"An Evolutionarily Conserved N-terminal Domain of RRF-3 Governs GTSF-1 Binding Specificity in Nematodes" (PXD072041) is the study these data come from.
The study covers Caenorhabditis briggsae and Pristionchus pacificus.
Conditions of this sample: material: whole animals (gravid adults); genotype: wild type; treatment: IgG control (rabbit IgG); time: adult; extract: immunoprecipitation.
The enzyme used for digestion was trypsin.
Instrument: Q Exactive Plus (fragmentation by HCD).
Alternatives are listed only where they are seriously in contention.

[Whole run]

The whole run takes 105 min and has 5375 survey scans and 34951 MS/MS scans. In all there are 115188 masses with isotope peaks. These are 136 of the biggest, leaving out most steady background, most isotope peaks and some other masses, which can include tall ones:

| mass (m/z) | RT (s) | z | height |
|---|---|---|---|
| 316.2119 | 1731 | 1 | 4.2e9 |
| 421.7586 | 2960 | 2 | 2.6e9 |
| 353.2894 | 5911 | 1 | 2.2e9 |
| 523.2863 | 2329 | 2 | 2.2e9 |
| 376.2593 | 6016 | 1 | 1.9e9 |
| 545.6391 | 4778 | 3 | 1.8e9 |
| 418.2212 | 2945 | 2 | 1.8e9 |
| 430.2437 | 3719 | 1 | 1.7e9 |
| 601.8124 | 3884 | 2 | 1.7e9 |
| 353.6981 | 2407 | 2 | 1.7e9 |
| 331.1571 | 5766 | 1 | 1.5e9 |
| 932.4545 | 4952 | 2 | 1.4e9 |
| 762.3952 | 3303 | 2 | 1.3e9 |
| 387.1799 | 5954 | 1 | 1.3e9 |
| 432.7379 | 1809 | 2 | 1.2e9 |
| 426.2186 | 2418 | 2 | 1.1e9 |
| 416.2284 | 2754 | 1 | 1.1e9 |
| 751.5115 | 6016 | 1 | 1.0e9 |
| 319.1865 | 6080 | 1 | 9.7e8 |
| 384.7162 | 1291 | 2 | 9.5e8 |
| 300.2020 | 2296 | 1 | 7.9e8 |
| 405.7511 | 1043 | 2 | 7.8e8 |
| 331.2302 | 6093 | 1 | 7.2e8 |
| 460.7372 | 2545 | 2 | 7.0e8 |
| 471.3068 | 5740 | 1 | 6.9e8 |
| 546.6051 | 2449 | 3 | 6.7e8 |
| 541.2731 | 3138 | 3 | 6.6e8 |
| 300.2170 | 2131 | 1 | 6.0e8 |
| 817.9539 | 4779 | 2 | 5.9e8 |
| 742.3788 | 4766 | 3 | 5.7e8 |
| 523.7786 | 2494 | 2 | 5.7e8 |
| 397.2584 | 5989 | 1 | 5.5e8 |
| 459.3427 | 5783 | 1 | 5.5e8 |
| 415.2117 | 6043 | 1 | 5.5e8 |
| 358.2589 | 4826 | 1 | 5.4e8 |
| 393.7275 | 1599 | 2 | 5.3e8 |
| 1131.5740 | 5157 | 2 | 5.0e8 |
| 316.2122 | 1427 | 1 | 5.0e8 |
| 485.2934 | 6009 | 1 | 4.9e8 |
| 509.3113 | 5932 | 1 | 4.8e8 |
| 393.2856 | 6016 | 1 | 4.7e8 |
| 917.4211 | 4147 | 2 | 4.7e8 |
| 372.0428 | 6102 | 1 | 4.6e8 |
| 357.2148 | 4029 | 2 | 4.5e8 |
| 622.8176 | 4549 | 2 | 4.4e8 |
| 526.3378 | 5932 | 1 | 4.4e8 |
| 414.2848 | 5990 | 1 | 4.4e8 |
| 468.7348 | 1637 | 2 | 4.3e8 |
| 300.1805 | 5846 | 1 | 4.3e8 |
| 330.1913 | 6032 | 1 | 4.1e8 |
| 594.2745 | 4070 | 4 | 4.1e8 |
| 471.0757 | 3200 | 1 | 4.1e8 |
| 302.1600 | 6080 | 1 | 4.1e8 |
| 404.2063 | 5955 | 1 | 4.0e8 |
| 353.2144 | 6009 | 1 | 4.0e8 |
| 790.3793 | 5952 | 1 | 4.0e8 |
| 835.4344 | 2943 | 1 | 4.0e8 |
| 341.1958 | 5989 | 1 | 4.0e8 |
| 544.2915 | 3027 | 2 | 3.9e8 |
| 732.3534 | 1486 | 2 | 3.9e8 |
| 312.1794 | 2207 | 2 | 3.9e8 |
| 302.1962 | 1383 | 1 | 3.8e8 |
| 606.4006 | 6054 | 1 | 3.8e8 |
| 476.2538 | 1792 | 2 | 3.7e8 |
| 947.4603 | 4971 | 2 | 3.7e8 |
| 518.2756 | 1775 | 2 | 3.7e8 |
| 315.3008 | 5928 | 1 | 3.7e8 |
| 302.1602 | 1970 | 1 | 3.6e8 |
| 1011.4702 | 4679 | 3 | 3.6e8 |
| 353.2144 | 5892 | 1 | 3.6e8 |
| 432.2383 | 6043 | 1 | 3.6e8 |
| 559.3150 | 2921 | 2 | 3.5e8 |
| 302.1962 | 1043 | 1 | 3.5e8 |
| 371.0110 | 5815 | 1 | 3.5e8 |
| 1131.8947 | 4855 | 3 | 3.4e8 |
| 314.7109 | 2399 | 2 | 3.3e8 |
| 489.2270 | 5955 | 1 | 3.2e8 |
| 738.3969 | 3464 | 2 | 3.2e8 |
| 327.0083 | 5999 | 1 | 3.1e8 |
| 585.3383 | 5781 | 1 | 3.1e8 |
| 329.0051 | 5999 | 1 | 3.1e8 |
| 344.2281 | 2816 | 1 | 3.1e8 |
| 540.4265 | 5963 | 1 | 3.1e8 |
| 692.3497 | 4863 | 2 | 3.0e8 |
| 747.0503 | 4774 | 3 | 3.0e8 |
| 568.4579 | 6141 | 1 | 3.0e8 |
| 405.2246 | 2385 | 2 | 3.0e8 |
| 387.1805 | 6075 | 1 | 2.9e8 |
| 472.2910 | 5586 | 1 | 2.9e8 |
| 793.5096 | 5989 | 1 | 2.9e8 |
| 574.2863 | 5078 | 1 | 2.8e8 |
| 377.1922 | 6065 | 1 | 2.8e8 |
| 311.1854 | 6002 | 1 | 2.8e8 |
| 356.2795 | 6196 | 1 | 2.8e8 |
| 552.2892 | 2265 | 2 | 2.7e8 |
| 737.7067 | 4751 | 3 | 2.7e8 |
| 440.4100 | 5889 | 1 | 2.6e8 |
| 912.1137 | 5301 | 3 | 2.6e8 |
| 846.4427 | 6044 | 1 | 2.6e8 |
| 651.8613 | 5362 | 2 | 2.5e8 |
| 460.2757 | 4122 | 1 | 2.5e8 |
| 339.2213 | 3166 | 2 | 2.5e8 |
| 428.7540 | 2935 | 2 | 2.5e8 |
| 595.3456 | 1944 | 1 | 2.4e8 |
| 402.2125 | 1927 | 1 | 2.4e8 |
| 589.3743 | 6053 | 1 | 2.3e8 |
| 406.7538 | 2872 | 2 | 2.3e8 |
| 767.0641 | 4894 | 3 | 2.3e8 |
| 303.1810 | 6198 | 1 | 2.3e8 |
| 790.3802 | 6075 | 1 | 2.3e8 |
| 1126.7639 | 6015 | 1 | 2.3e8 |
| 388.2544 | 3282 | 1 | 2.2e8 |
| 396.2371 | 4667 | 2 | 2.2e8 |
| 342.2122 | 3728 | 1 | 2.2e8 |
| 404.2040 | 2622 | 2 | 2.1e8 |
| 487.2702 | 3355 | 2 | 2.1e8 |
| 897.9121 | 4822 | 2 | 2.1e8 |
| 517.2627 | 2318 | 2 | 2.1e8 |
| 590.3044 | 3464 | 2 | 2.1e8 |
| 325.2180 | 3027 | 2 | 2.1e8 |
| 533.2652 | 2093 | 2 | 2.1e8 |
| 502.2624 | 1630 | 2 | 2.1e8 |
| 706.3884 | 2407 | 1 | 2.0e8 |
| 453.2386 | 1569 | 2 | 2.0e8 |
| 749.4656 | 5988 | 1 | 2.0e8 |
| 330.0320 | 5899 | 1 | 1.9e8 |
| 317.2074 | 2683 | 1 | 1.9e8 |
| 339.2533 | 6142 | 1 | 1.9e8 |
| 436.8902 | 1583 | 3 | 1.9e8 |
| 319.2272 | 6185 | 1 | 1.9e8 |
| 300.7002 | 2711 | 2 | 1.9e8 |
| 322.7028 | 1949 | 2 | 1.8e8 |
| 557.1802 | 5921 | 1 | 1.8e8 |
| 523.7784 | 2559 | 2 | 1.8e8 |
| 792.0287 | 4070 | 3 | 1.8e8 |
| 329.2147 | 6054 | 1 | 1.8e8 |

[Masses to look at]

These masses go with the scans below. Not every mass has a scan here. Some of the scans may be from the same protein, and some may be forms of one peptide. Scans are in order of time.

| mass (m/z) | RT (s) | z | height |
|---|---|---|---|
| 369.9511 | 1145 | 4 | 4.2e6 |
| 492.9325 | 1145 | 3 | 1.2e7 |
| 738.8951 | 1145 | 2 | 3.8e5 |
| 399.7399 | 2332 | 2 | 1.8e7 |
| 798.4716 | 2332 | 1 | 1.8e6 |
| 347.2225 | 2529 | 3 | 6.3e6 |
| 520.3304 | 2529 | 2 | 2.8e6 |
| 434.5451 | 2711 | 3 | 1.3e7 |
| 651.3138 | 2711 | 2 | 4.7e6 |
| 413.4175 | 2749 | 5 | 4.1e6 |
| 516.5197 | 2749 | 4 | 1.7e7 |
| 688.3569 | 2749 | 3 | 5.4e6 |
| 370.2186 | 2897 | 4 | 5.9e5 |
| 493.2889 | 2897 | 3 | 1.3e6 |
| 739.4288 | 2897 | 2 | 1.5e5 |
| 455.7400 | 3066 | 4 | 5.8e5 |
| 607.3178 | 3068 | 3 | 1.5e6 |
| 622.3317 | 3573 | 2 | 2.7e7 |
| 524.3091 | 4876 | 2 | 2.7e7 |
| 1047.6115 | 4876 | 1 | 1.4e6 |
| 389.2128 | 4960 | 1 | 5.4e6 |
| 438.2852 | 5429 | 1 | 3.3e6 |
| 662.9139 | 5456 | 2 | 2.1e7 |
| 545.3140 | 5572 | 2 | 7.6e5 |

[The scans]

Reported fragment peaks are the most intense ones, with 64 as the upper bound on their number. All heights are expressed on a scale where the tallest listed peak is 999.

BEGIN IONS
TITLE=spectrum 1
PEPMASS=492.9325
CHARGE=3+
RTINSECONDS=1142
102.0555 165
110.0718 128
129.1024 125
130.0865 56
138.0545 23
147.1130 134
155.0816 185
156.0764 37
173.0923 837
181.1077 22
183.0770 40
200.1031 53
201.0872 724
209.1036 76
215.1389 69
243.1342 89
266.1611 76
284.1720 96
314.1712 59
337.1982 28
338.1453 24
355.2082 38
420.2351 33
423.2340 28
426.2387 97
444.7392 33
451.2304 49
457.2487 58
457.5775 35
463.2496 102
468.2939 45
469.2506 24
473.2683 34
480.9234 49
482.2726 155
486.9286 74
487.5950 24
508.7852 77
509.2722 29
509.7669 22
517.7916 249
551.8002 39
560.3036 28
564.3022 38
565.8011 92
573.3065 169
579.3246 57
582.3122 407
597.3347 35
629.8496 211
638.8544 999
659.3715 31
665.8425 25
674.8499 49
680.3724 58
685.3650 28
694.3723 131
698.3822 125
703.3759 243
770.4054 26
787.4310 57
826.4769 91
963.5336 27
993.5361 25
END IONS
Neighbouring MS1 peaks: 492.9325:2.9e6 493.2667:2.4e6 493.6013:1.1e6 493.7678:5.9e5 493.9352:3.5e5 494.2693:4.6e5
Fragment matches: 102.0555 (imm. E) | 110.0718 (imm. H) | 129.1024 (y1-H2O+) | 130.0865 (y1-NH3+) | 147.1130 (y1+) | 173.0923 (a2+) | 181.1077 (AH-CO internal) | 183.0770 (b2-H2O+) | 201.0872 (b2+) | 209.1036 (AH internal) | 215.1389 (EI-CO internal) | 243.1342 (EI internal) | 266.1611 (y2-H2O+) | 284.1720 (y2+) | 314.1712 (b3+) | 337.1982 (y3-H2O+) | 338.1453 (EAH internal) | 355.2082 (y3+) | 426.2387 (y11+++) | 451.2304 (IEAH internal) | 468.2939 (y4+) | 469.2506 (y12+++) | 473.2683 (y8-H2O++) | 482.2726 (y8++) | 486.9286 (precursor-H2O+++) | 508.7852 (y9-H2O++) | 517.7916 (y9++) | 573.3065 (y10-H2O++) | 579.3246 (y5-H2O+) | 582.3122 (y10++) | 597.3347 (y5+) | 629.8496 (y11-H2O++) | 638.8544 (y11++) | 665.8425 (b12++) | 680.3724 (y6-H2O+) | 694.3723 (y12-H2O++) | 698.3822 (y6+) | 703.3759 (y12++) | 826.4769 (y7+) | 963.5336 (y8+)
Ranked matches:
1. AEIEAHKTELAHK | firm
Protein: Uncharacterized protein (WBGene00098367, A0A2A6C6W1, Pristionchus pacificus)

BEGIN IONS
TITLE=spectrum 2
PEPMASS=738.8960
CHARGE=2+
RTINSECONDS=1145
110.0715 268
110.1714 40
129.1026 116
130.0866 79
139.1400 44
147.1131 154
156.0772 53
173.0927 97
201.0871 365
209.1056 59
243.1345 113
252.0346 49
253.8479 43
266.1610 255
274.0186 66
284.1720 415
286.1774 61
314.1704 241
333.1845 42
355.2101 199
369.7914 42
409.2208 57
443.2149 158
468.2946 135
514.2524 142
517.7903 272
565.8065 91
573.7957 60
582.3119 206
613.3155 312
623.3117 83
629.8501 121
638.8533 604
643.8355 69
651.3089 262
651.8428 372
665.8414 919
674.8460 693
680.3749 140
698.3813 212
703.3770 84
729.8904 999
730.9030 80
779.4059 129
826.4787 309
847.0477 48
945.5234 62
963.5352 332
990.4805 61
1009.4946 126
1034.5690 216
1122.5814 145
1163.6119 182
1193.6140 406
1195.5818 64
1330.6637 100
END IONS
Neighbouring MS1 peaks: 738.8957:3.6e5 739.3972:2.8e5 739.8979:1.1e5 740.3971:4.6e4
Same neutral mass as scan 1, in a different charge state and at about the same time. Recurring here: scan 1's y4+, y6+, y7+, y8+, y9++, y10++, y11++ and y12++.
Fragment matches: 110.0715 (imm. H) | 129.1026 (y1-H2O+) | 130.0866 (y1-NH3+) | 147.1131 (y1+) | 173.0927 (a2+) | 201.0871 (b2+) | 243.1345 (EI internal) | 266.1610 (y2-H2O+) | 284.1720 (y2+) | 286.1774 (a3+) | 314.1704 (b3+) | 355.2101 (y3+) | 443.2149 (b4+) | 468.2946 (y4+) | 514.2524 (b5+) | 517.7903 (y9++) | 573.7957 (y10-NH3++) | 582.3119 (y10++) | 623.3117 (a6+) | 629.8501 (y11-H2O++) | 638.8533 (y11++) | 651.3089 (b6+) | 665.8414 (b12++) | 680.3749 (y6-H2O+) | 698.3813 (y6+) | 703.3770 (y12++) | 729.8904 (precursor-H2O++) | 779.4059 (b7+) | 826.4787 (y7+) | 945.5234 (y8-H2O+) | 963.5352 (y8+) | 1009.4946 (b9+) | 1034.5690 (y9+) | 1122.5814 (b10+) | 1163.6119 (y10+) | 1193.6140 (b11+) | 1330.6637 (b12+)
Ranked matches:
1. AEIEAHKTELAHK | firm
Protein: Uncharacterized protein (WBGene00098367, A0A2A6C6W1, Pristionchus pacificus)

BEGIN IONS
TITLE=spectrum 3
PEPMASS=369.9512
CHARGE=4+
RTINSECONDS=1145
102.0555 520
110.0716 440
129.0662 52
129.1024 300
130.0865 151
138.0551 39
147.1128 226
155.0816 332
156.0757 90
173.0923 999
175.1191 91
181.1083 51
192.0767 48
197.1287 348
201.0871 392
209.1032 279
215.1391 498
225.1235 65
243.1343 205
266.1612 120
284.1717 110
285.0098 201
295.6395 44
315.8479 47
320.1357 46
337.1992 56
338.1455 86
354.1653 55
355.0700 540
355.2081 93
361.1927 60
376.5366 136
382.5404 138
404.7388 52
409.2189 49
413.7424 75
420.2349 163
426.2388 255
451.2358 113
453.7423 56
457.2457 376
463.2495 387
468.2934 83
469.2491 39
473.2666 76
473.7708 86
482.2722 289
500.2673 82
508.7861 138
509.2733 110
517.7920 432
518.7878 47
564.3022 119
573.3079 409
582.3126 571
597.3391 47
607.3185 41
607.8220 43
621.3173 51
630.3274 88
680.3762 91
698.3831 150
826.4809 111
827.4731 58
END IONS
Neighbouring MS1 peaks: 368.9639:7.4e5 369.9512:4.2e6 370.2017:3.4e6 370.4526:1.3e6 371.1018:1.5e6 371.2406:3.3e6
Same neutral mass as scan 1, at another charge and at about the same time. The peaks in common include that scan's y5+, y6+, y7+, y8++, y9++, y10++, y11+++ and y12+++.
Fragment matches: 102.0555 (imm. E) | 110.0716 (imm. H) | 129.1024 (y1-H2O+) | 130.0865 (y1-NH3+) | 147.1128 (y1+) | 173.0923 (a2+) | 181.1083 (AH-CO internal) | 201.0871 (b2+) | 209.1032 (AH internal) | 215.1391 (EI-CO internal) | 225.1235 (EI-H2O internal) | 243.1343 (EI internal) | 266.1612 (y2-H2O+) | 284.1717 (y2+) | 320.1357 (EAH-H2O internal) | 337.1992 (y3-H2O+) | 338.1455 (EAH internal) | 355.2081 (y3+) | 404.7388 (y7-H2O++) | 413.7424 (y7++) | 426.2388 (y11+++) | 468.2934 (y4+) | 469.2491 (y12+++) | 473.2666 (y8-H2O++) | 473.7708 (y8-H2O++ isotope) | 482.2722 (y8++) | 508.7861 (y9-H2O++) | 509.2733 (y9-NH3++) | 517.7920 (y9++) | 573.3079 (y10-H2O++) | 582.3126 (y10++) | 597.3391 (y5+) | 680.3762 (y6-H2O+) | 698.3831 (y6+) | 826.4809 (y7+)
Ranked matches:
1. AEIEAHKTELAHK | firm
Protein: Uncharacterized protein (WBGene00098367, A0A2A6C6W1, Pristionchus pacificus)

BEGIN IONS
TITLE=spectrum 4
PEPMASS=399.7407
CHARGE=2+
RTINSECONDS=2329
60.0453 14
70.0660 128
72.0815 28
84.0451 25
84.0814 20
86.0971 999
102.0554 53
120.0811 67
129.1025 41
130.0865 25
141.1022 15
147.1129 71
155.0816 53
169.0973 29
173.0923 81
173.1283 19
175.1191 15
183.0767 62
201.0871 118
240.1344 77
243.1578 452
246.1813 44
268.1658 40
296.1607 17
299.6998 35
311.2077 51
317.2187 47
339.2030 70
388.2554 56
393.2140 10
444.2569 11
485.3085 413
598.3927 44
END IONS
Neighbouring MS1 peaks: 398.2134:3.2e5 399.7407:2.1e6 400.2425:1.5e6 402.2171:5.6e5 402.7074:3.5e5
Fragment matches: 70.0660 (imm. P) | 72.0815 (imm. V) | 84.0451 (imm. E-H2O) | 84.0814 (imm. K-NH3) | 86.0971 (imm. L/I) | 102.0554 (a1+) | 129.1025 (y1-H2O+) | 130.0865 (y1-NH3+) | 141.1022 (PA-CO internal) | 147.1129 (y1+) | 169.0973 (PA internal) | 173.0923 (a2+) | 183.0767 (b2-H2O+) | 201.0871 (b2+) | 240.1344 (PAA internal) | 243.1578 (y5++) | 246.1813 (y2+) | 296.1607 (b3-H2O+) | 299.6998 (y6++) | 317.2187 (y3+) | 339.2030 (PAAV internal) | 388.2554 (y4+) | 393.2140 (b4-H2O+) | 485.3085 (y5+) | 598.3927 (y6+)
Ranked matches:
1. EALPAAVK | firm
Protein: Uncharacterized protein (WBGene00098367, A0A2A6C6W1, Pristionchus pacificus)

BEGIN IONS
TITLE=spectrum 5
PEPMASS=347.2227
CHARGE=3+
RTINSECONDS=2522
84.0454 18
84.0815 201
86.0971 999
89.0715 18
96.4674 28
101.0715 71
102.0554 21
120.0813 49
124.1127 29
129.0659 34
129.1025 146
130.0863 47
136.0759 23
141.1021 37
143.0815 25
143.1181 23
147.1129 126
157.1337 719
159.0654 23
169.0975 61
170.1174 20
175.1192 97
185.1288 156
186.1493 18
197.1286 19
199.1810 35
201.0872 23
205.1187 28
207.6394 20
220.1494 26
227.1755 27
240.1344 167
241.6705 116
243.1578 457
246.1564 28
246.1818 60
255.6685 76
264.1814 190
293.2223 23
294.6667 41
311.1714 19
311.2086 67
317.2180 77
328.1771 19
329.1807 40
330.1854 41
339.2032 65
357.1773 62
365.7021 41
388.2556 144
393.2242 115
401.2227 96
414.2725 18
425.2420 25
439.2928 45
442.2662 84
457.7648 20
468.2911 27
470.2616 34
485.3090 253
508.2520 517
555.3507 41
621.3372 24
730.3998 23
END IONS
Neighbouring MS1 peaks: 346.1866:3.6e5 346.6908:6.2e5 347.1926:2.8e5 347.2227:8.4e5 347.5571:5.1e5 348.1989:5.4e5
Compared with scan 4, the neutral mass is about 241.18 Da heavier. Recurring here: that scan's y1+, y2+, y3+, y4+, y5+ and y5++. Moved by the same mass: scan 4's b2+ to 442.2662 (b4+ here).
Fragment matches: 84.0454 (imm. E-H2O) | 84.0815 (imm. K-NH3) | 86.0971 (imm. L/I) | 102.0554 (imm. E) | 129.1025 (y1-H2O+) | 130.0863 (y1-NH3+) | 147.1129 (y1+) | 240.1344 (PAA internal) | 243.1578 (y5++) | 246.1818 (y2+) | 311.1714 (KEA-H2O internal) | 317.2180 (y3+) | 329.1807 (KEA internal) | 339.2032 (PAAV internal) | 388.2556 (y4+) | 414.2725 (a4+) | 425.2420 (b4-NH3+) | 442.2662 (b4+) | 485.3090 (y5+) | 555.3507 (b5+)
Ranked matches:
1. LKEALPAAVK | firm
Protein: Uncharacterized protein (WBGene00098367, A0A2A6C6W1, Pristionchus pacificus)

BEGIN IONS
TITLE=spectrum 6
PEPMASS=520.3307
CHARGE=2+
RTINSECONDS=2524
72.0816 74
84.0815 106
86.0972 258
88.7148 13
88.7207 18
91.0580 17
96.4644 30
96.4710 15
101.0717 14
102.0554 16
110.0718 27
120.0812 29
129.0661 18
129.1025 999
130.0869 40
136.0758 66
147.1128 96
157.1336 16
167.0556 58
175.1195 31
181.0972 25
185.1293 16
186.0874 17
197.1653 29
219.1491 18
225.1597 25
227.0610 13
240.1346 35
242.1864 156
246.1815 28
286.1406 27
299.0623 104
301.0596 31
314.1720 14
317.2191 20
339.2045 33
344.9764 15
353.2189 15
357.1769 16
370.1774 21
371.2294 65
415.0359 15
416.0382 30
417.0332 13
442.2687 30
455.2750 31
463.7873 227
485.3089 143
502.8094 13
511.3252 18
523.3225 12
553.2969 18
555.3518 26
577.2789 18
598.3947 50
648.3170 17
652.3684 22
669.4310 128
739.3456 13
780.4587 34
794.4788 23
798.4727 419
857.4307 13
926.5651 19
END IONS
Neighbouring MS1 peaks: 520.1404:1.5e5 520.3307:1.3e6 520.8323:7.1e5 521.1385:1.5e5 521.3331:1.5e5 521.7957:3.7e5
The same neutral mass as scan 5, at another charge and at about the same time. The peaks in common include scan 5's b4+, b5+, y1+, y2+, y3+ and y5+.
Fragment matches: 72.0816 (imm. V) | 84.0815 (imm. K-NH3) | 86.0972 (imm. L/I) | 102.0554 (imm. E) | 129.1025 (y1-H2O+) | 130.0869 (y1-NH3+) | 147.1128 (y1+) | 157.1336 (AL-CO internal) | 185.1293 (AL internal) | 225.1597 (b2-NH3+) | 240.1346 (PAA internal) | 242.1864 (b2+) | 246.1815 (y2+) | 314.1720 (EAL internal) | 317.2191 (y3+) | 339.2045 (PAAV internal) | 353.2189 (b3-H2O+) | 371.2294 (b3+) | 442.2687 (b4+) | 455.2750 (y9-NH3++) | 463.7873 (y9++) | 485.3089 (y5+) | 511.3252 (precursor-H2O++) | 555.3518 (b5+) | 598.3947 (y6+) | 669.4310 (y7+) | 780.4587 (y8-H2O+) | 794.4788 (b8+) | 798.4727 (y8+) | 926.5651 (y9+)
Ranked matches:
1. LKEALPAAVK | firm
Protein: Uncharacterized protein (WBGene00098367, A0A2A6C6W1, Pristionchus pacificus)

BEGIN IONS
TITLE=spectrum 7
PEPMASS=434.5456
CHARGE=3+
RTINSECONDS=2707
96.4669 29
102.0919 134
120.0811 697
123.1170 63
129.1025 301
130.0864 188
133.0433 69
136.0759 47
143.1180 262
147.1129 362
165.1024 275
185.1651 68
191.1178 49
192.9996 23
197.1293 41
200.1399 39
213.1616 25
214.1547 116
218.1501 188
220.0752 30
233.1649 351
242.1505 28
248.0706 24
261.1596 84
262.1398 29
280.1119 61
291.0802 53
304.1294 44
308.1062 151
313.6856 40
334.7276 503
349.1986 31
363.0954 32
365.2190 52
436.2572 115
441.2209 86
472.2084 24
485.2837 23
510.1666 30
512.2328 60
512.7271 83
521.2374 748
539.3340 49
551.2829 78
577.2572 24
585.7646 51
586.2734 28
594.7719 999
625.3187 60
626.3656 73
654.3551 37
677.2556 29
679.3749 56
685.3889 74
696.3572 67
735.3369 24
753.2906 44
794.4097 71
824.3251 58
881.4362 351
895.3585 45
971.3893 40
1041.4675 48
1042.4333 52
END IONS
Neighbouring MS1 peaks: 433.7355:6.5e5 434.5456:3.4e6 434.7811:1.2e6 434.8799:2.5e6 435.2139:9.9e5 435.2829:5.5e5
Fragment matches: 120.0811 (imm. F) | 129.1025 (y1-H2O+) | 130.0864 (y1-NH3+) | 133.0433 (imm. C(cam)) | 147.1129 (y1+) | 200.1399 (y2-H2O+) | 218.1501 (y2+) | 220.0752 (C[Carbamidomethyl]S-CO internal) | 233.1649 (a2+) | 248.0706 (C[Carbamidomethyl]S internal) | 261.1596 (b2+) | 280.1119 (FC[Carbamidomethyl]-CO internal) | 308.1062 (FC[Carbamidomethyl] internal) | 363.0954 (C[Carbamidomethyl]SD internal) | 365.2190 (y3+) | 436.2572 (y4+) | 441.2209 (y8++) | 510.1666 (FC[Carbamidomethyl]SD internal) | 512.2328 (y9-H2O++) | 512.7271 (y9-NH3++) | 521.2374 (y9++) | 551.2829 (y5+) | 585.7646 (y10-H2O++) | 594.7719 (y10++) | 679.3749 (y6+) | 794.4097 (y7+) | 881.4362 (y8+) | 1041.4675 (y9+)
Ranked matches:
1. IFC[Carbamidomethyl]SDKDAFAK | firm
Protein: Uncharacterized protein (WBGene00098367, A0A2A6C6W1, Pristionchus pacificus)

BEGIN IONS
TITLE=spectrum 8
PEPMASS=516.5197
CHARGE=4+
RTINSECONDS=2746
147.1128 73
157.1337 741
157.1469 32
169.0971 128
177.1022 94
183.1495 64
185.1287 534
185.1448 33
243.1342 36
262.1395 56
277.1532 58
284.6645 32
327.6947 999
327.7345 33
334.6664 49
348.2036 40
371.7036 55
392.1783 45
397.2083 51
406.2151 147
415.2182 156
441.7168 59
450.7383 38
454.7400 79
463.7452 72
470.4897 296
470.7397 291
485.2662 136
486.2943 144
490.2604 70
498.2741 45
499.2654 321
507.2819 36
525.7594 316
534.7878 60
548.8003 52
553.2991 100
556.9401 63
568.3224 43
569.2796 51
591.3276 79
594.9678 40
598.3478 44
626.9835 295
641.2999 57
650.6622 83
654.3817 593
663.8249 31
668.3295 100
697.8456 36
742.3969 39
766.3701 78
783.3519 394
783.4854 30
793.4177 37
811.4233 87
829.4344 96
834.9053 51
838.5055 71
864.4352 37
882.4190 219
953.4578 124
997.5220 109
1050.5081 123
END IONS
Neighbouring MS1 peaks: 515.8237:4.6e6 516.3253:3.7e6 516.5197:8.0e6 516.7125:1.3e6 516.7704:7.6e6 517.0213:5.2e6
Fragment matches: 147.1128 (y1+) | 157.1337 (a2+) | 169.0971 (AP internal) | 185.1287 (b2+) | 262.1395 (y2+) | 277.1532 (y4++) | 334.6664 (y5++) | 348.2036 (PLH internal) | 392.1783 (y6++) | 441.7168 (y7++) | 470.4897 (y17++++) | 470.7397 (y17++++ isotope) | 485.2662 (PLHH internal) | 498.2741 (b10-H2O++) | 507.2819 (b10++) | 525.7594 (y9++) | 553.2991 (y4+) | 556.9401 (y15+++) | 569.2796 (y10++) | 591.3276 (b12++) | 598.3478 (PLHHL internal) | 626.9835 (y17+++) | 641.2999 (y12++) | 650.6622 (y18+++) | 668.3295 (y5+) | 697.8456 (y13++) | 766.3701 (y14++) | 783.3519 (y6+) | 834.9053 (y15++) | 882.4190 (y7+) | 953.4578 (y8+) | 1050.5081 (y9+)
Ranked matches:
1. IAPLHHLGSSPAVDDYKDK | firm
Protein: Uncharacterized protein (WBGene00098367, A0A2A6C6W1, Pristionchus pacificus)

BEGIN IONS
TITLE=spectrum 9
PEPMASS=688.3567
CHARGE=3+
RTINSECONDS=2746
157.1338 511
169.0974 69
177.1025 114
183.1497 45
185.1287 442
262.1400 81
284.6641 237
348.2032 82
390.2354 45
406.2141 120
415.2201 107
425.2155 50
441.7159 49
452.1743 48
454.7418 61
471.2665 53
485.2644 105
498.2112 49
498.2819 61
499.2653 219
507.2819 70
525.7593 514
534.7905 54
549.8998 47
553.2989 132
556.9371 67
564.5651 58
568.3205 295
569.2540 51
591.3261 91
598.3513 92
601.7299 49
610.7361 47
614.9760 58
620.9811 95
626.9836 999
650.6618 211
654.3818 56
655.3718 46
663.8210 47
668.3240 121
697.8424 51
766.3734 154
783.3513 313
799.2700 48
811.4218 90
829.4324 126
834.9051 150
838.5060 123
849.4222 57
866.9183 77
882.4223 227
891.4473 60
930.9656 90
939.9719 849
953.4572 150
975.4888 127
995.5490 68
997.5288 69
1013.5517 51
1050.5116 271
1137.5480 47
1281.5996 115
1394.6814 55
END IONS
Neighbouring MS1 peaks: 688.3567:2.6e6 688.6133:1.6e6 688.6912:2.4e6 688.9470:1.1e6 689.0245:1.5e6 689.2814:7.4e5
Same neutral mass as scan 8, in a different charge state and at about the same time. Shared peaks include scan 8's y8+, y9+, y9++, y13++, y14++, y15++, y17+++ and y18+++.
Fragment matches: 157.1338 (a2+) | 169.0974 (AP internal) | 185.1287 (b2+) | 262.1400 (y2+) | 348.2032 (PLH internal) | 390.2354 (y3+) | 441.7159 (y7++) | 485.2644 (PLHH internal) | 507.2819 (b10++) | 525.7593 (y9++) | 553.2989 (y4+) | 591.3261 (b12++) | 598.3513 (PLHHL internal) | 626.9836 (y17+++) | 650.6618 (y18+++) | 655.3718 (PLHHLG internal) | 668.3240 (y5+) | 697.8424 (y13++) | 766.3734 (y14++) | 783.3513 (y6+) | 834.9051 (y15++) | 882.4223 (y7+) | 891.4473 (y16++) | 930.9656 (y17-H2O++) | 939.9719 (y17++) | 953.4572 (y8+) | 975.4888 (y18++) | 995.5490 (b10-H2O+) | 1013.5517 (b10+) | 1050.5116 (y9+) | 1137.5480 (y10+) | 1281.5996 (y12+) | 1394.6814 (y13+)
Ranked matches:
1. IAPLHHLGSSPAVDDYKDK | firm
Protein: Uncharacterized protein (WBGene00098367, A0A2A6C6W1, Pristionchus pacificus)

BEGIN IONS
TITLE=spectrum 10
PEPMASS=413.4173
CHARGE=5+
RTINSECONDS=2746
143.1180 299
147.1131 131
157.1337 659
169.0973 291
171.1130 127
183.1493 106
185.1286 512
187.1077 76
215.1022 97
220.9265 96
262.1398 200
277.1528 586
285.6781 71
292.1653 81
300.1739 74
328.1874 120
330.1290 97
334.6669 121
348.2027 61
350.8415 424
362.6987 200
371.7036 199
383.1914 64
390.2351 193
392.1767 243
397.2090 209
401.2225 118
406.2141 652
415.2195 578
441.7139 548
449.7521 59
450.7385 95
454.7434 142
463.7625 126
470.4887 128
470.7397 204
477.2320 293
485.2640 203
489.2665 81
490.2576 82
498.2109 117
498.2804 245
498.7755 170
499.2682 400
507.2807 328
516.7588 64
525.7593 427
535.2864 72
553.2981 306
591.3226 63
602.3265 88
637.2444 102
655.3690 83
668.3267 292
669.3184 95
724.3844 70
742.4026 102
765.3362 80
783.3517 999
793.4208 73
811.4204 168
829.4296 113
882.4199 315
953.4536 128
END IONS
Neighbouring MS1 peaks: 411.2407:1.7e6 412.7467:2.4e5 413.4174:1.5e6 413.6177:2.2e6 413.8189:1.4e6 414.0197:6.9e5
The same neutral mass as scan 8, at another charge and at about the same time. Recurring here: that scan's y5+, y5++, y6+, y6++, y7+, y7++, y8+ and y9++.
Fragment matches: 143.1180 (LG-CO internal) | 147.1131 (y1+) | 157.1337 (a2+) | 169.0973 (AP internal) | 171.1130 (LG internal) | 185.1286 (b2+) | 187.1077 (y3-NH3++) | 215.1022 (VD internal) | 262.1398 (y2+) | 277.1528 (y4++) | 292.1653 (YK internal) | 330.1290 (VDD internal) | 334.6669 (y5++) | 348.2027 (PLH internal) | 350.8415 (y9+++) | 383.1914 (PAVD internal) | 390.2351 (y3+) | 392.1767 (y6++) | 441.7139 (y7++) | 463.7625 (b9++) | 477.2320 (y8++) | 485.2640 (PLHH internal) | 507.2807 (b10++) | 516.7588 (y9-H2O++) | 525.7593 (y9++) | 535.2864 (y4-H2O+) | 553.2981 (y4+) | 591.3226 (b12++) | 655.3690 (PLHHLG internal) | 668.3267 (y5+) | 765.3362 (y6-H2O+) | 783.3517 (y6+) | 882.4199 (y7+) | 953.4536 (y8+)
Ranked matches:
1. IAPLHHLGSSPAVDDYKDK | firm
Protein: Uncharacterized protein (WBGene00098367, A0A2A6C6W1, Pristionchus pacificus)

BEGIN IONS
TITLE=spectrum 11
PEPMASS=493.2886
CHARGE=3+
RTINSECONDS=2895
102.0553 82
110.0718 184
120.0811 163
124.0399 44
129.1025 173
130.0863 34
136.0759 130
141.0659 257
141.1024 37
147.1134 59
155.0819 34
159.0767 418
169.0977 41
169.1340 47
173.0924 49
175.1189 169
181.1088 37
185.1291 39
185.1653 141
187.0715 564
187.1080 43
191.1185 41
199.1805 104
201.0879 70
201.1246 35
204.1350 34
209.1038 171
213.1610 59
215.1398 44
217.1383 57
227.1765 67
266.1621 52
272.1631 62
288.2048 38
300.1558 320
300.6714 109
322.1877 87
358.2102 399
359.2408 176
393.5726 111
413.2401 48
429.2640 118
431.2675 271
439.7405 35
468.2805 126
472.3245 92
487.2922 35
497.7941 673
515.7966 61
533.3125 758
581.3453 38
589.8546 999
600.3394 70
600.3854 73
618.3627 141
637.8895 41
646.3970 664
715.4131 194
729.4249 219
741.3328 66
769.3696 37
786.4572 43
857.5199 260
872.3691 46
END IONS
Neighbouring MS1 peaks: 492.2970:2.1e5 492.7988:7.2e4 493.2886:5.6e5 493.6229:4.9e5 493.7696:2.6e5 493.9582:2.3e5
Fragment matches: 102.0553 (imm. E) | 110.0718 (imm. H) | 159.0767 (a2+) | 175.1189 (y1+) | 181.1088 (AH-CO internal) | 185.1291 (LA internal) | 187.0715 (b2+) | 199.1805 (IL-CO internal) | 209.1038 (AH internal) | 227.1765 (IL internal) | 266.1621 (HK internal) | 272.1631 (a3+) | 288.2048 (y2+) | 300.1558 (b3+) | 322.1877 (LAH internal) | 359.2408 (y3+) | 393.5726 (y10+++) | 413.2401 (b4+) | 429.2640 (y7++) | 431.2675 (y11+++) | 439.7405 (b8++) | 472.3245 (y4+) | 497.7941 (y8++) | 533.3125 (y9++) | 581.3453 (y10-NH3++) | 589.8546 (y10++) | 600.3854 (y5+) | 637.8895 (y11-NH3++) | 646.3970 (y11++) | 729.4249 (y6+) | 857.5199 (y7+)
Ranked matches:
1. GEILAHKEQLALR | firm
Protein: Uncharacterized protein (WBGene00098367, A0A2A6C6W1, Pristionchus pacificus)

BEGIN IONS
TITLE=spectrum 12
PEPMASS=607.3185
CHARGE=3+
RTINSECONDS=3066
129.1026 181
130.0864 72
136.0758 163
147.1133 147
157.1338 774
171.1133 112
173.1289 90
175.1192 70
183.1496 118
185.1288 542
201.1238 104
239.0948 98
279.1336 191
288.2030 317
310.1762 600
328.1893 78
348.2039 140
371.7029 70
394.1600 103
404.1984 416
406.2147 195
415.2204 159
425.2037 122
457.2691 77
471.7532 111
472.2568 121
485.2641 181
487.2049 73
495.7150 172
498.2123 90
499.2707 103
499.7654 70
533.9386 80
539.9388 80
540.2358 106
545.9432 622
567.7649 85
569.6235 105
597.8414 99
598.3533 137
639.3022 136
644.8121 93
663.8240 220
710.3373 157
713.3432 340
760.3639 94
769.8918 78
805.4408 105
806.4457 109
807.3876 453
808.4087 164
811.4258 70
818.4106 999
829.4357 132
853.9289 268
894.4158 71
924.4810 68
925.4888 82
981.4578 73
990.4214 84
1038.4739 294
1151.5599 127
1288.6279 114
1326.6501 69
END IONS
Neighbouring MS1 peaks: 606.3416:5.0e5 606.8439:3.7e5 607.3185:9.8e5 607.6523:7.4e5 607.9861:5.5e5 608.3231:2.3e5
Compared with scan 9, this peptide measures about 243.11 Da lighter. Shared peaks include scan 9's b2+. Moved by the same mass: scan 9's y4+ to 310.1762 (y2+ here), y5+ to 425.2037 (y3+ here), y6+ to 540.2358 (y4+ here), y7+ to 639.3022 (y5+ here), y8+ to 710.3373 (y6+ here).
Fragment matches: 129.1026 (y1-H2O+) | 130.0864 (y1-NH3+) | 136.0758 (imm. Y) | 147.1133 (y1+) | 157.1338 (a2+) | 171.1133 (LG internal) | 185.1288 (b2+) | 310.1762 (y2+) | 348.2039 (PLH internal) | 404.1984 (y7++) | 425.2037 (y3+) | 485.2641 (PLHH internal) | 540.2358 (y4+) | 545.9432 (y15+++) | 567.7649 (y11-NH3++) | 569.6235 (y16+++) | 639.3022 (y5+) | 644.8121 (y12++) | 710.3373 (y6+) | 713.3432 (y13++) | 769.8918 (y14++) | 807.3876 (y7+) | 818.4106 (y15++) | 853.9289 (y16++) | 894.4158 (y8+) | 981.4578 (y9+) | 1038.4739 (y10+) | 1151.5599 (y11+) | 1288.6279 (y12+)
Ranked matches:
1. IAPLHHLGSSPAVDDYK | firm
Protein: Uncharacterized protein (WBGene00098367, A0A2A6C6W1, Pristionchus pacificus)

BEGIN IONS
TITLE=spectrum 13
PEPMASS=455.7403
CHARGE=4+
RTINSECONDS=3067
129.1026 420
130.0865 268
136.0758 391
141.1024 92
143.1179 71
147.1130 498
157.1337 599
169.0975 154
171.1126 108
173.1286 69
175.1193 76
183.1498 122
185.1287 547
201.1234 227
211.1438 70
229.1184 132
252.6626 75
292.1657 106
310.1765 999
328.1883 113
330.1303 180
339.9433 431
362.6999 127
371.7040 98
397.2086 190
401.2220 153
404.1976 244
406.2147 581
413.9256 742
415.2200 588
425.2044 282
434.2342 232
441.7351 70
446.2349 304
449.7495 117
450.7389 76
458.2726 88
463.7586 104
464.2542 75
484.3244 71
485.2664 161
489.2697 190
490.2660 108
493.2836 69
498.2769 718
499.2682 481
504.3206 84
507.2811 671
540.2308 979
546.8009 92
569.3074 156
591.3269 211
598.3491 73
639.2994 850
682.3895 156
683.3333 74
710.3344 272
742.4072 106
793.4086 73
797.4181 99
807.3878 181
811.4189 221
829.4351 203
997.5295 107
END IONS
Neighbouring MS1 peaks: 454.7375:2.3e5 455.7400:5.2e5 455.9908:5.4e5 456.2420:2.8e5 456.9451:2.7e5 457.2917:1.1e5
The same neutral mass as scan 12, at another charge and at about the same time. Recurring here: that scan's y1+, y2+, y3+, y4+, y5+, y6+, y7+ and y7++.
Fragment matches: 129.1026 (y1-H2O+) | 130.0865 (y1-NH3+) | 136.0758 (imm. Y) | 141.1024 (AP-CO internal) | 143.1179 (LG-CO internal) | 147.1130 (y1+) | 157.1337 (a2+) | 169.0975 (AP internal) | 171.1126 (LG internal) | 183.1498 (PL-CO internal) | 185.1287 (b2+) | 211.1438 (PL internal) | 292.1657 (y2-H2O+) | 310.1765 (y2+) | 330.1303 (VDD internal) | 404.1976 (y7++) | 425.2044 (y3+) | 485.2664 (PLHH internal) | 498.2769 (b10-H2O++) | 507.2811 (b10++) | 540.2308 (y4+) | 546.8009 (b11-H2O++) | 591.3269 (b12++) | 598.3491 (PLHHL internal) | 639.2994 (y5+) | 710.3344 (y6+) | 807.3878 (y7+)
Ranked matches:
1. IAPLHHLGSSPAVDDYK | firm
Protein: Uncharacterized protein (WBGene00098367, A0A2A6C6W1, Pristionchus pacificus)

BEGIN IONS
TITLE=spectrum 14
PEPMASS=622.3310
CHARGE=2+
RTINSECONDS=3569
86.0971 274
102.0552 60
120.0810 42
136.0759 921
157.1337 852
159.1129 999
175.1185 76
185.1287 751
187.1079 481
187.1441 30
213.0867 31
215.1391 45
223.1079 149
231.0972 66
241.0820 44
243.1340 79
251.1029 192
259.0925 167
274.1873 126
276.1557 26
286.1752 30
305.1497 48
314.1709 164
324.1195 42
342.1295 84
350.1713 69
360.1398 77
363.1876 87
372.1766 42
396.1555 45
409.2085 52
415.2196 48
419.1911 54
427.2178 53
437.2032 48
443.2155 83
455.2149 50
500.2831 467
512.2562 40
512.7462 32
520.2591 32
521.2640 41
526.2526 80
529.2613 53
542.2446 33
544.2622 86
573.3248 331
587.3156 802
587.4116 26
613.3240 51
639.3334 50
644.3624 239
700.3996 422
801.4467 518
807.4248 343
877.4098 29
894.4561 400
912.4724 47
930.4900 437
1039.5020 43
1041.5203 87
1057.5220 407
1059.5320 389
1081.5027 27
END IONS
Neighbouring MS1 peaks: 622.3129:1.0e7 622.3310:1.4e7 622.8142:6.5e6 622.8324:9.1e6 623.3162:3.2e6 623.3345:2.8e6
Fragment matches: 86.0971 (imm. L/I) | 102.0552 (imm. E) | 157.1337 (a2+) | 175.1185 (y1+) | 185.1287 (b2+) | 187.1441 (TL-CO internal) | 213.0867 (ET-H2O internal) | 215.1391 (TL internal) | 231.0972 (ET internal) | 241.0820 (EE-H2O internal) | 243.1340 (LE internal) | 259.0925 (EE internal) | 274.1873 (y2+) | 286.1752 (a3+) | 314.1709 (b3+) | 342.1295 (EET-H2O internal) | 360.1398 (EET internal) | 372.1766 (LEE internal) | 415.2196 (a4+) | 427.2178 (LSPE internal) | 443.2155 (b4+) | 500.2831 (y4+) | 521.2640 (y9-H2O++) | 526.2526 (b5-H2O+) | 544.2622 (b5+) | 587.3156 (y5+) | 613.3240 (precursor-H2O++) | 639.3334 (b6-H2O+) | 700.3996 (y6+) | 801.4467 (y7+) | 912.4724 (y8-H2O+) | 930.4900 (y8+) | 1041.5203 (y9-H2O+) | 1059.5320 (y9+)
Ranked matches:
1. ALEETLSPEVR | firm
Protein: Uncharacterized protein (WBGene00098367, A0A2A6C6W1, Pristionchus pacificus)
Likely also present: SVYSYAPISEK/2 at m/z 622.31, with 187.1079 (b2+) | 276.1557 (y2+) | 350.1713 (b3+) | 363.1876 (y3+) | 437.2032 (b4+) | 573.3248 (y5+) | 644.3624 (y6+) | 807.4248 (y7+) | 894.4561 (y8+) | 1057.5220 (y9+)

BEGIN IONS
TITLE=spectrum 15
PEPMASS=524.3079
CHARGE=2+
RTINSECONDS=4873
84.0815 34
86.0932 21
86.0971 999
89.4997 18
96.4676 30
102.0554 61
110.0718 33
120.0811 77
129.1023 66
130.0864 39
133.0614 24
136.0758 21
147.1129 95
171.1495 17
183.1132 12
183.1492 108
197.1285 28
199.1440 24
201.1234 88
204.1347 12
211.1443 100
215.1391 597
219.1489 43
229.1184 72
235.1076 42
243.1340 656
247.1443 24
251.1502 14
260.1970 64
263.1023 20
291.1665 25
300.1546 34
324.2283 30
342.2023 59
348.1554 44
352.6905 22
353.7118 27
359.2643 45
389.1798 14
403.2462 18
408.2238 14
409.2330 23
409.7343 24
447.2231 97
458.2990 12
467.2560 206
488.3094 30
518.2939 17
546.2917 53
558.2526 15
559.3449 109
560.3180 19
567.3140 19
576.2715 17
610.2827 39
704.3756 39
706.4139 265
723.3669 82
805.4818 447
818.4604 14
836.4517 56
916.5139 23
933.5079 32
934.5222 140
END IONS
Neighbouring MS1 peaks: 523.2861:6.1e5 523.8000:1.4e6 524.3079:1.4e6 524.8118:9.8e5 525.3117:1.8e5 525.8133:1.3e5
Fragment matches: 84.0815 (imm. K-NH3) | 86.0971 (imm. L/I) | 102.0554 (imm. E) | 120.0811 (imm. F) | 129.1023 (y1-H2O+) | 130.0864 (y1-NH3+) | 147.1129 (y1+) | 201.1234 (EV-CO internal) | 215.1391 (a2+) | 219.1489 (VF-CO internal) | 229.1184 (EV internal) | 243.1340 (b2+) | 247.1443 (VF internal) | 260.1970 (y2+) | 300.1546 (AEV internal) | 342.2023 (b3+) | 348.1554 (FAE internal) | 353.7118 (y6++) | 359.2643 (y3+) | 403.2462 (y7++) | 447.2231 (EVFA internal) | 488.3094 (y4+) | 559.3449 (y5+) | 706.4139 (y6+) | 805.4818 (y7+) | 916.5139 (y8-H2O+) | 934.5222 (y8+)
Ranked matches:
1. LEVFAEVIK | firm
Protein: Uncharacterized protein (WBGene00098367, A0A2A6C6W1, Pristionchus pacificus)

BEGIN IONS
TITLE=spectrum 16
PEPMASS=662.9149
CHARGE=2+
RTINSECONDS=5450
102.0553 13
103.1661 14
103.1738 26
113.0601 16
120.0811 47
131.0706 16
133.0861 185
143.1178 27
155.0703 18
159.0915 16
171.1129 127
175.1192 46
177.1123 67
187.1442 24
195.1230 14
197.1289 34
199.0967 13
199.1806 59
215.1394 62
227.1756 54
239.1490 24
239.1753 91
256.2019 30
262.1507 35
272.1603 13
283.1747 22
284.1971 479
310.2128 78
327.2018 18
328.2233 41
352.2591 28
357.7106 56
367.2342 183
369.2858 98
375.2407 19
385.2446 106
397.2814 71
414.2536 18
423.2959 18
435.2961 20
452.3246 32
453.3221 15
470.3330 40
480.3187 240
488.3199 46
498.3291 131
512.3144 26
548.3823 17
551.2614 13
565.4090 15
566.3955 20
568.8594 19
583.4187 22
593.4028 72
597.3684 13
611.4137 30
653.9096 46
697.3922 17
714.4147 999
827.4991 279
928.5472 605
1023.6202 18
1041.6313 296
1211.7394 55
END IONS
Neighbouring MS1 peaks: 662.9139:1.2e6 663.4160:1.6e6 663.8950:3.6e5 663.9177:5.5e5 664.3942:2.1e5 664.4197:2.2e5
Fragment matches: 102.0553 (imm. E) | 143.1178 (a2+) | 171.1129 (b2+) | 175.1192 (y1+) | 187.1442 (LT-CO internal) | 197.1289 (LT-H2O internal) | 199.1806 (IL-CO internal) | 215.1394 (LT internal) | 227.1756 (IL internal) | 256.2019 (a3+) | 262.1507 (y2+) | 284.1971 (b3+) | 310.2128 (ILT-H2O internal) | 328.2233 (ILT internal) | 357.7106 (y6++) | 369.2858 (a4+) | 385.2446 (GILT internal) | 397.2814 (b4+) | 414.2536 (y7++) | 470.3330 (a5+) | 480.3187 (b5-H2O+) | 488.3199 (y4+) | 498.3291 (b5+) | 512.3144 (y9-H2O++) | 568.8594 (y10-H2O++) | 583.4187 (a6+) | 593.4028 (b6-H2O+) | 597.3684 (y11-H2O++) | 611.4137 (b6+) | 653.9096 (precursor-H2O++) | 697.3922 (y6-NH3+) | 714.4147 (y6+) | 827.4991 (y7+) | 928.5472 (y8+) | 1023.6202 (y9-H2O+) | 1041.6313 (y9+) | 1211.7394 (y11+)
Ranked matches:
1. IGILTLPEIISR | firm
Protein: Uncharacterized protein (WBGene00098367, A0A2A6C6W1, Pristionchus pacificus)

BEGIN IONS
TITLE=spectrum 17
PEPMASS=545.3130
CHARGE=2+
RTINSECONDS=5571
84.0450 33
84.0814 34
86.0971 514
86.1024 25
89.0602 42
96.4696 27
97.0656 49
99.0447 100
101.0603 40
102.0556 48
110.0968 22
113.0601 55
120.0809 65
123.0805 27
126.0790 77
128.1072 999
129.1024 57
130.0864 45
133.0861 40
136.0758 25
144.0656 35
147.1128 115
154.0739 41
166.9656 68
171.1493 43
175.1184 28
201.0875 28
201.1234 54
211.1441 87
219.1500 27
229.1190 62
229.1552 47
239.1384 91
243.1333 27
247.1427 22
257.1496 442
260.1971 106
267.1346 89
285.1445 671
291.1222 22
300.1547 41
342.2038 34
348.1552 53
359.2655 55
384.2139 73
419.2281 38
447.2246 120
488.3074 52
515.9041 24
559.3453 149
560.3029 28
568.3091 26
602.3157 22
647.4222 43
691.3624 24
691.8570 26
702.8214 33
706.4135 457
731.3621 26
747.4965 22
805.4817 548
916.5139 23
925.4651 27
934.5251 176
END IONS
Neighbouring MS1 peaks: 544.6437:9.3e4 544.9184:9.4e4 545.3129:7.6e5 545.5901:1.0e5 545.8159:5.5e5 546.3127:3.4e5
Compared with scan 15, the neutral mass is about 42.01 Da heavier. Shared peaks include that scan's y1+, y2+, y3+, y4+, y5+, y6+, y7+ and y8+. Shifted by that mass: that scan's b2+ to 285.1445, b3+ to 384.2139.
Fragment matches: 84.0450 (imm. E-H2O) | 84.0814 (imm. K-NH3) | 86.0971 (imm. L/I) | 102.0556 (imm. E) | 120.0809 (imm. F) | 128.1072 (a1+) | 129.1024 (y1-H2O+) | 130.0864 (y1-NH3+) | 147.1128 (y1+) | 201.0875 (AE internal) | 201.1234 (EV-CO internal) | 219.1500 (VF-CO internal) | 229.1190 (EV internal) | 247.1427 (VF internal) | 257.1496 (a2+) | 260.1971 (y2+) | 267.1346 (b2-H2O+) | 285.1445 (b2+) | 300.1547 (AEV internal) | 342.2038 (EVI internal) | 348.1552 (FAE internal) | 359.2655 (y3+) | 384.2139 (b3+) | 447.2246 (EVFA internal) | 488.3074 (y4+) | 559.3453 (y5+) | 602.3157 (b5+) | 706.4135 (y6+) | 731.3621 (b6+) | 805.4817 (y7+) | 916.5139 (y8-H2O+) | 934.5251 (y8+)
Ranked matches:
1. [Acetyl]-LEVFAEVIK | fair
Protein: Uncharacterized protein (WBGene00098367, A0A2A6C6W1, Pristionchus pacificus), if the peptide is right

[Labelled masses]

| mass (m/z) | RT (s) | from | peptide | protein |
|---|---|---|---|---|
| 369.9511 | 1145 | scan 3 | AEIEAHKTELAHK | Uncharacterized protein (A0A2A6C6W1) |
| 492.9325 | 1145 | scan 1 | AEIEAHKTELAHK | Uncharacterized protein (A0A2A6C6W1) |
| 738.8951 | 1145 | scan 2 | AEIEAHKTELAHK | Uncharacterized protein (A0A2A6C6W1) |
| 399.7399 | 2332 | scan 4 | EALPAAVK | Uncharacterized protein (A0A2A6C6W1) |
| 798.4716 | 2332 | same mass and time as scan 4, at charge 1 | EALPAAVK | Uncharacterized protein (A0A2A6C6W1) |
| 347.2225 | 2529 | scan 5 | LKEALPAAVK | Uncharacterized protein (A0A2A6C6W1) |
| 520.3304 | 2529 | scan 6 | LKEALPAAVK | Uncharacterized protein (A0A2A6C6W1) |
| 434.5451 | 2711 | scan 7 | IFC[Carbamidomethyl]SDKDAFAK | Uncharacterized protein (A0A2A6C6W1) |
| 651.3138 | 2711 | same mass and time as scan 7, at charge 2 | IFC[Carbamidomethyl]SDKDAFAK | Uncharacterized protein (A0A2A6C6W1) |
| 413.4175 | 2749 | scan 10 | IAPLHHLGSSPAVDDYKDK | Uncharacterized protein (A0A2A6C6W1) |
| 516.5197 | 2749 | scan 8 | IAPLHHLGSSPAVDDYKDK | Uncharacterized protein (A0A2A6C6W1) |
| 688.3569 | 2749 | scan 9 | IAPLHHLGSSPAVDDYKDK | Uncharacterized protein (A0A2A6C6W1) |
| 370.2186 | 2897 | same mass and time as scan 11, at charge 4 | GEILAHKEQLALR | Uncharacterized protein (A0A2A6C6W1) |
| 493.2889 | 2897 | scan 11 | GEILAHKEQLALR | Uncharacterized protein (A0A2A6C6W1) |
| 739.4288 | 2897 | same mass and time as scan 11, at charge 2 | GEILAHKEQLALR | Uncharacterized protein (A0A2A6C6W1) |
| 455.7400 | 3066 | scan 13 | IAPLHHLGSSPAVDDYK | Uncharacterized protein (A0A2A6C6W1) |
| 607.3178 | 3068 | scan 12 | IAPLHHLGSSPAVDDYK | Uncharacterized protein (A0A2A6C6W1) |
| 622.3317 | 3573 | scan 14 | ALEETLSPEVR | Uncharacterized protein (A0A2A6C6W1) |
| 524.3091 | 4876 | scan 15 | LEVFAEVIK | Uncharacterized protein (A0A2A6C6W1) |
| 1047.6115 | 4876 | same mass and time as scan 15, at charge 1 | LEVFAEVIK | Uncharacterized protein (A0A2A6C6W1) |
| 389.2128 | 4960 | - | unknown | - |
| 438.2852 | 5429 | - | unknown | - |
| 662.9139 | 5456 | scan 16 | IGILTLPEIISR | Uncharacterized protein (A0A2A6C6W1) |
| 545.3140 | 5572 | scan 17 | [Acetyl]-LEVFAEVIK (uncertain) | Uncharacterized protein (A0A2A6C6W1), if the peptide is right |

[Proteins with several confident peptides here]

- Scans 1, 2, 3, 4, 5, 6, 7, 8, 9, 10, 11, 12, 13, 14, 15 and 16: 10 peptides of Uncharacterized protein (WBGene00098367, A0A2A6C6W1, Pristionchus pacificus). These scans cover residues 1523-1533, 1540-1583, 1626-1649 and 1652-1670 of its 1862 residues. Scan 17 may belong here too.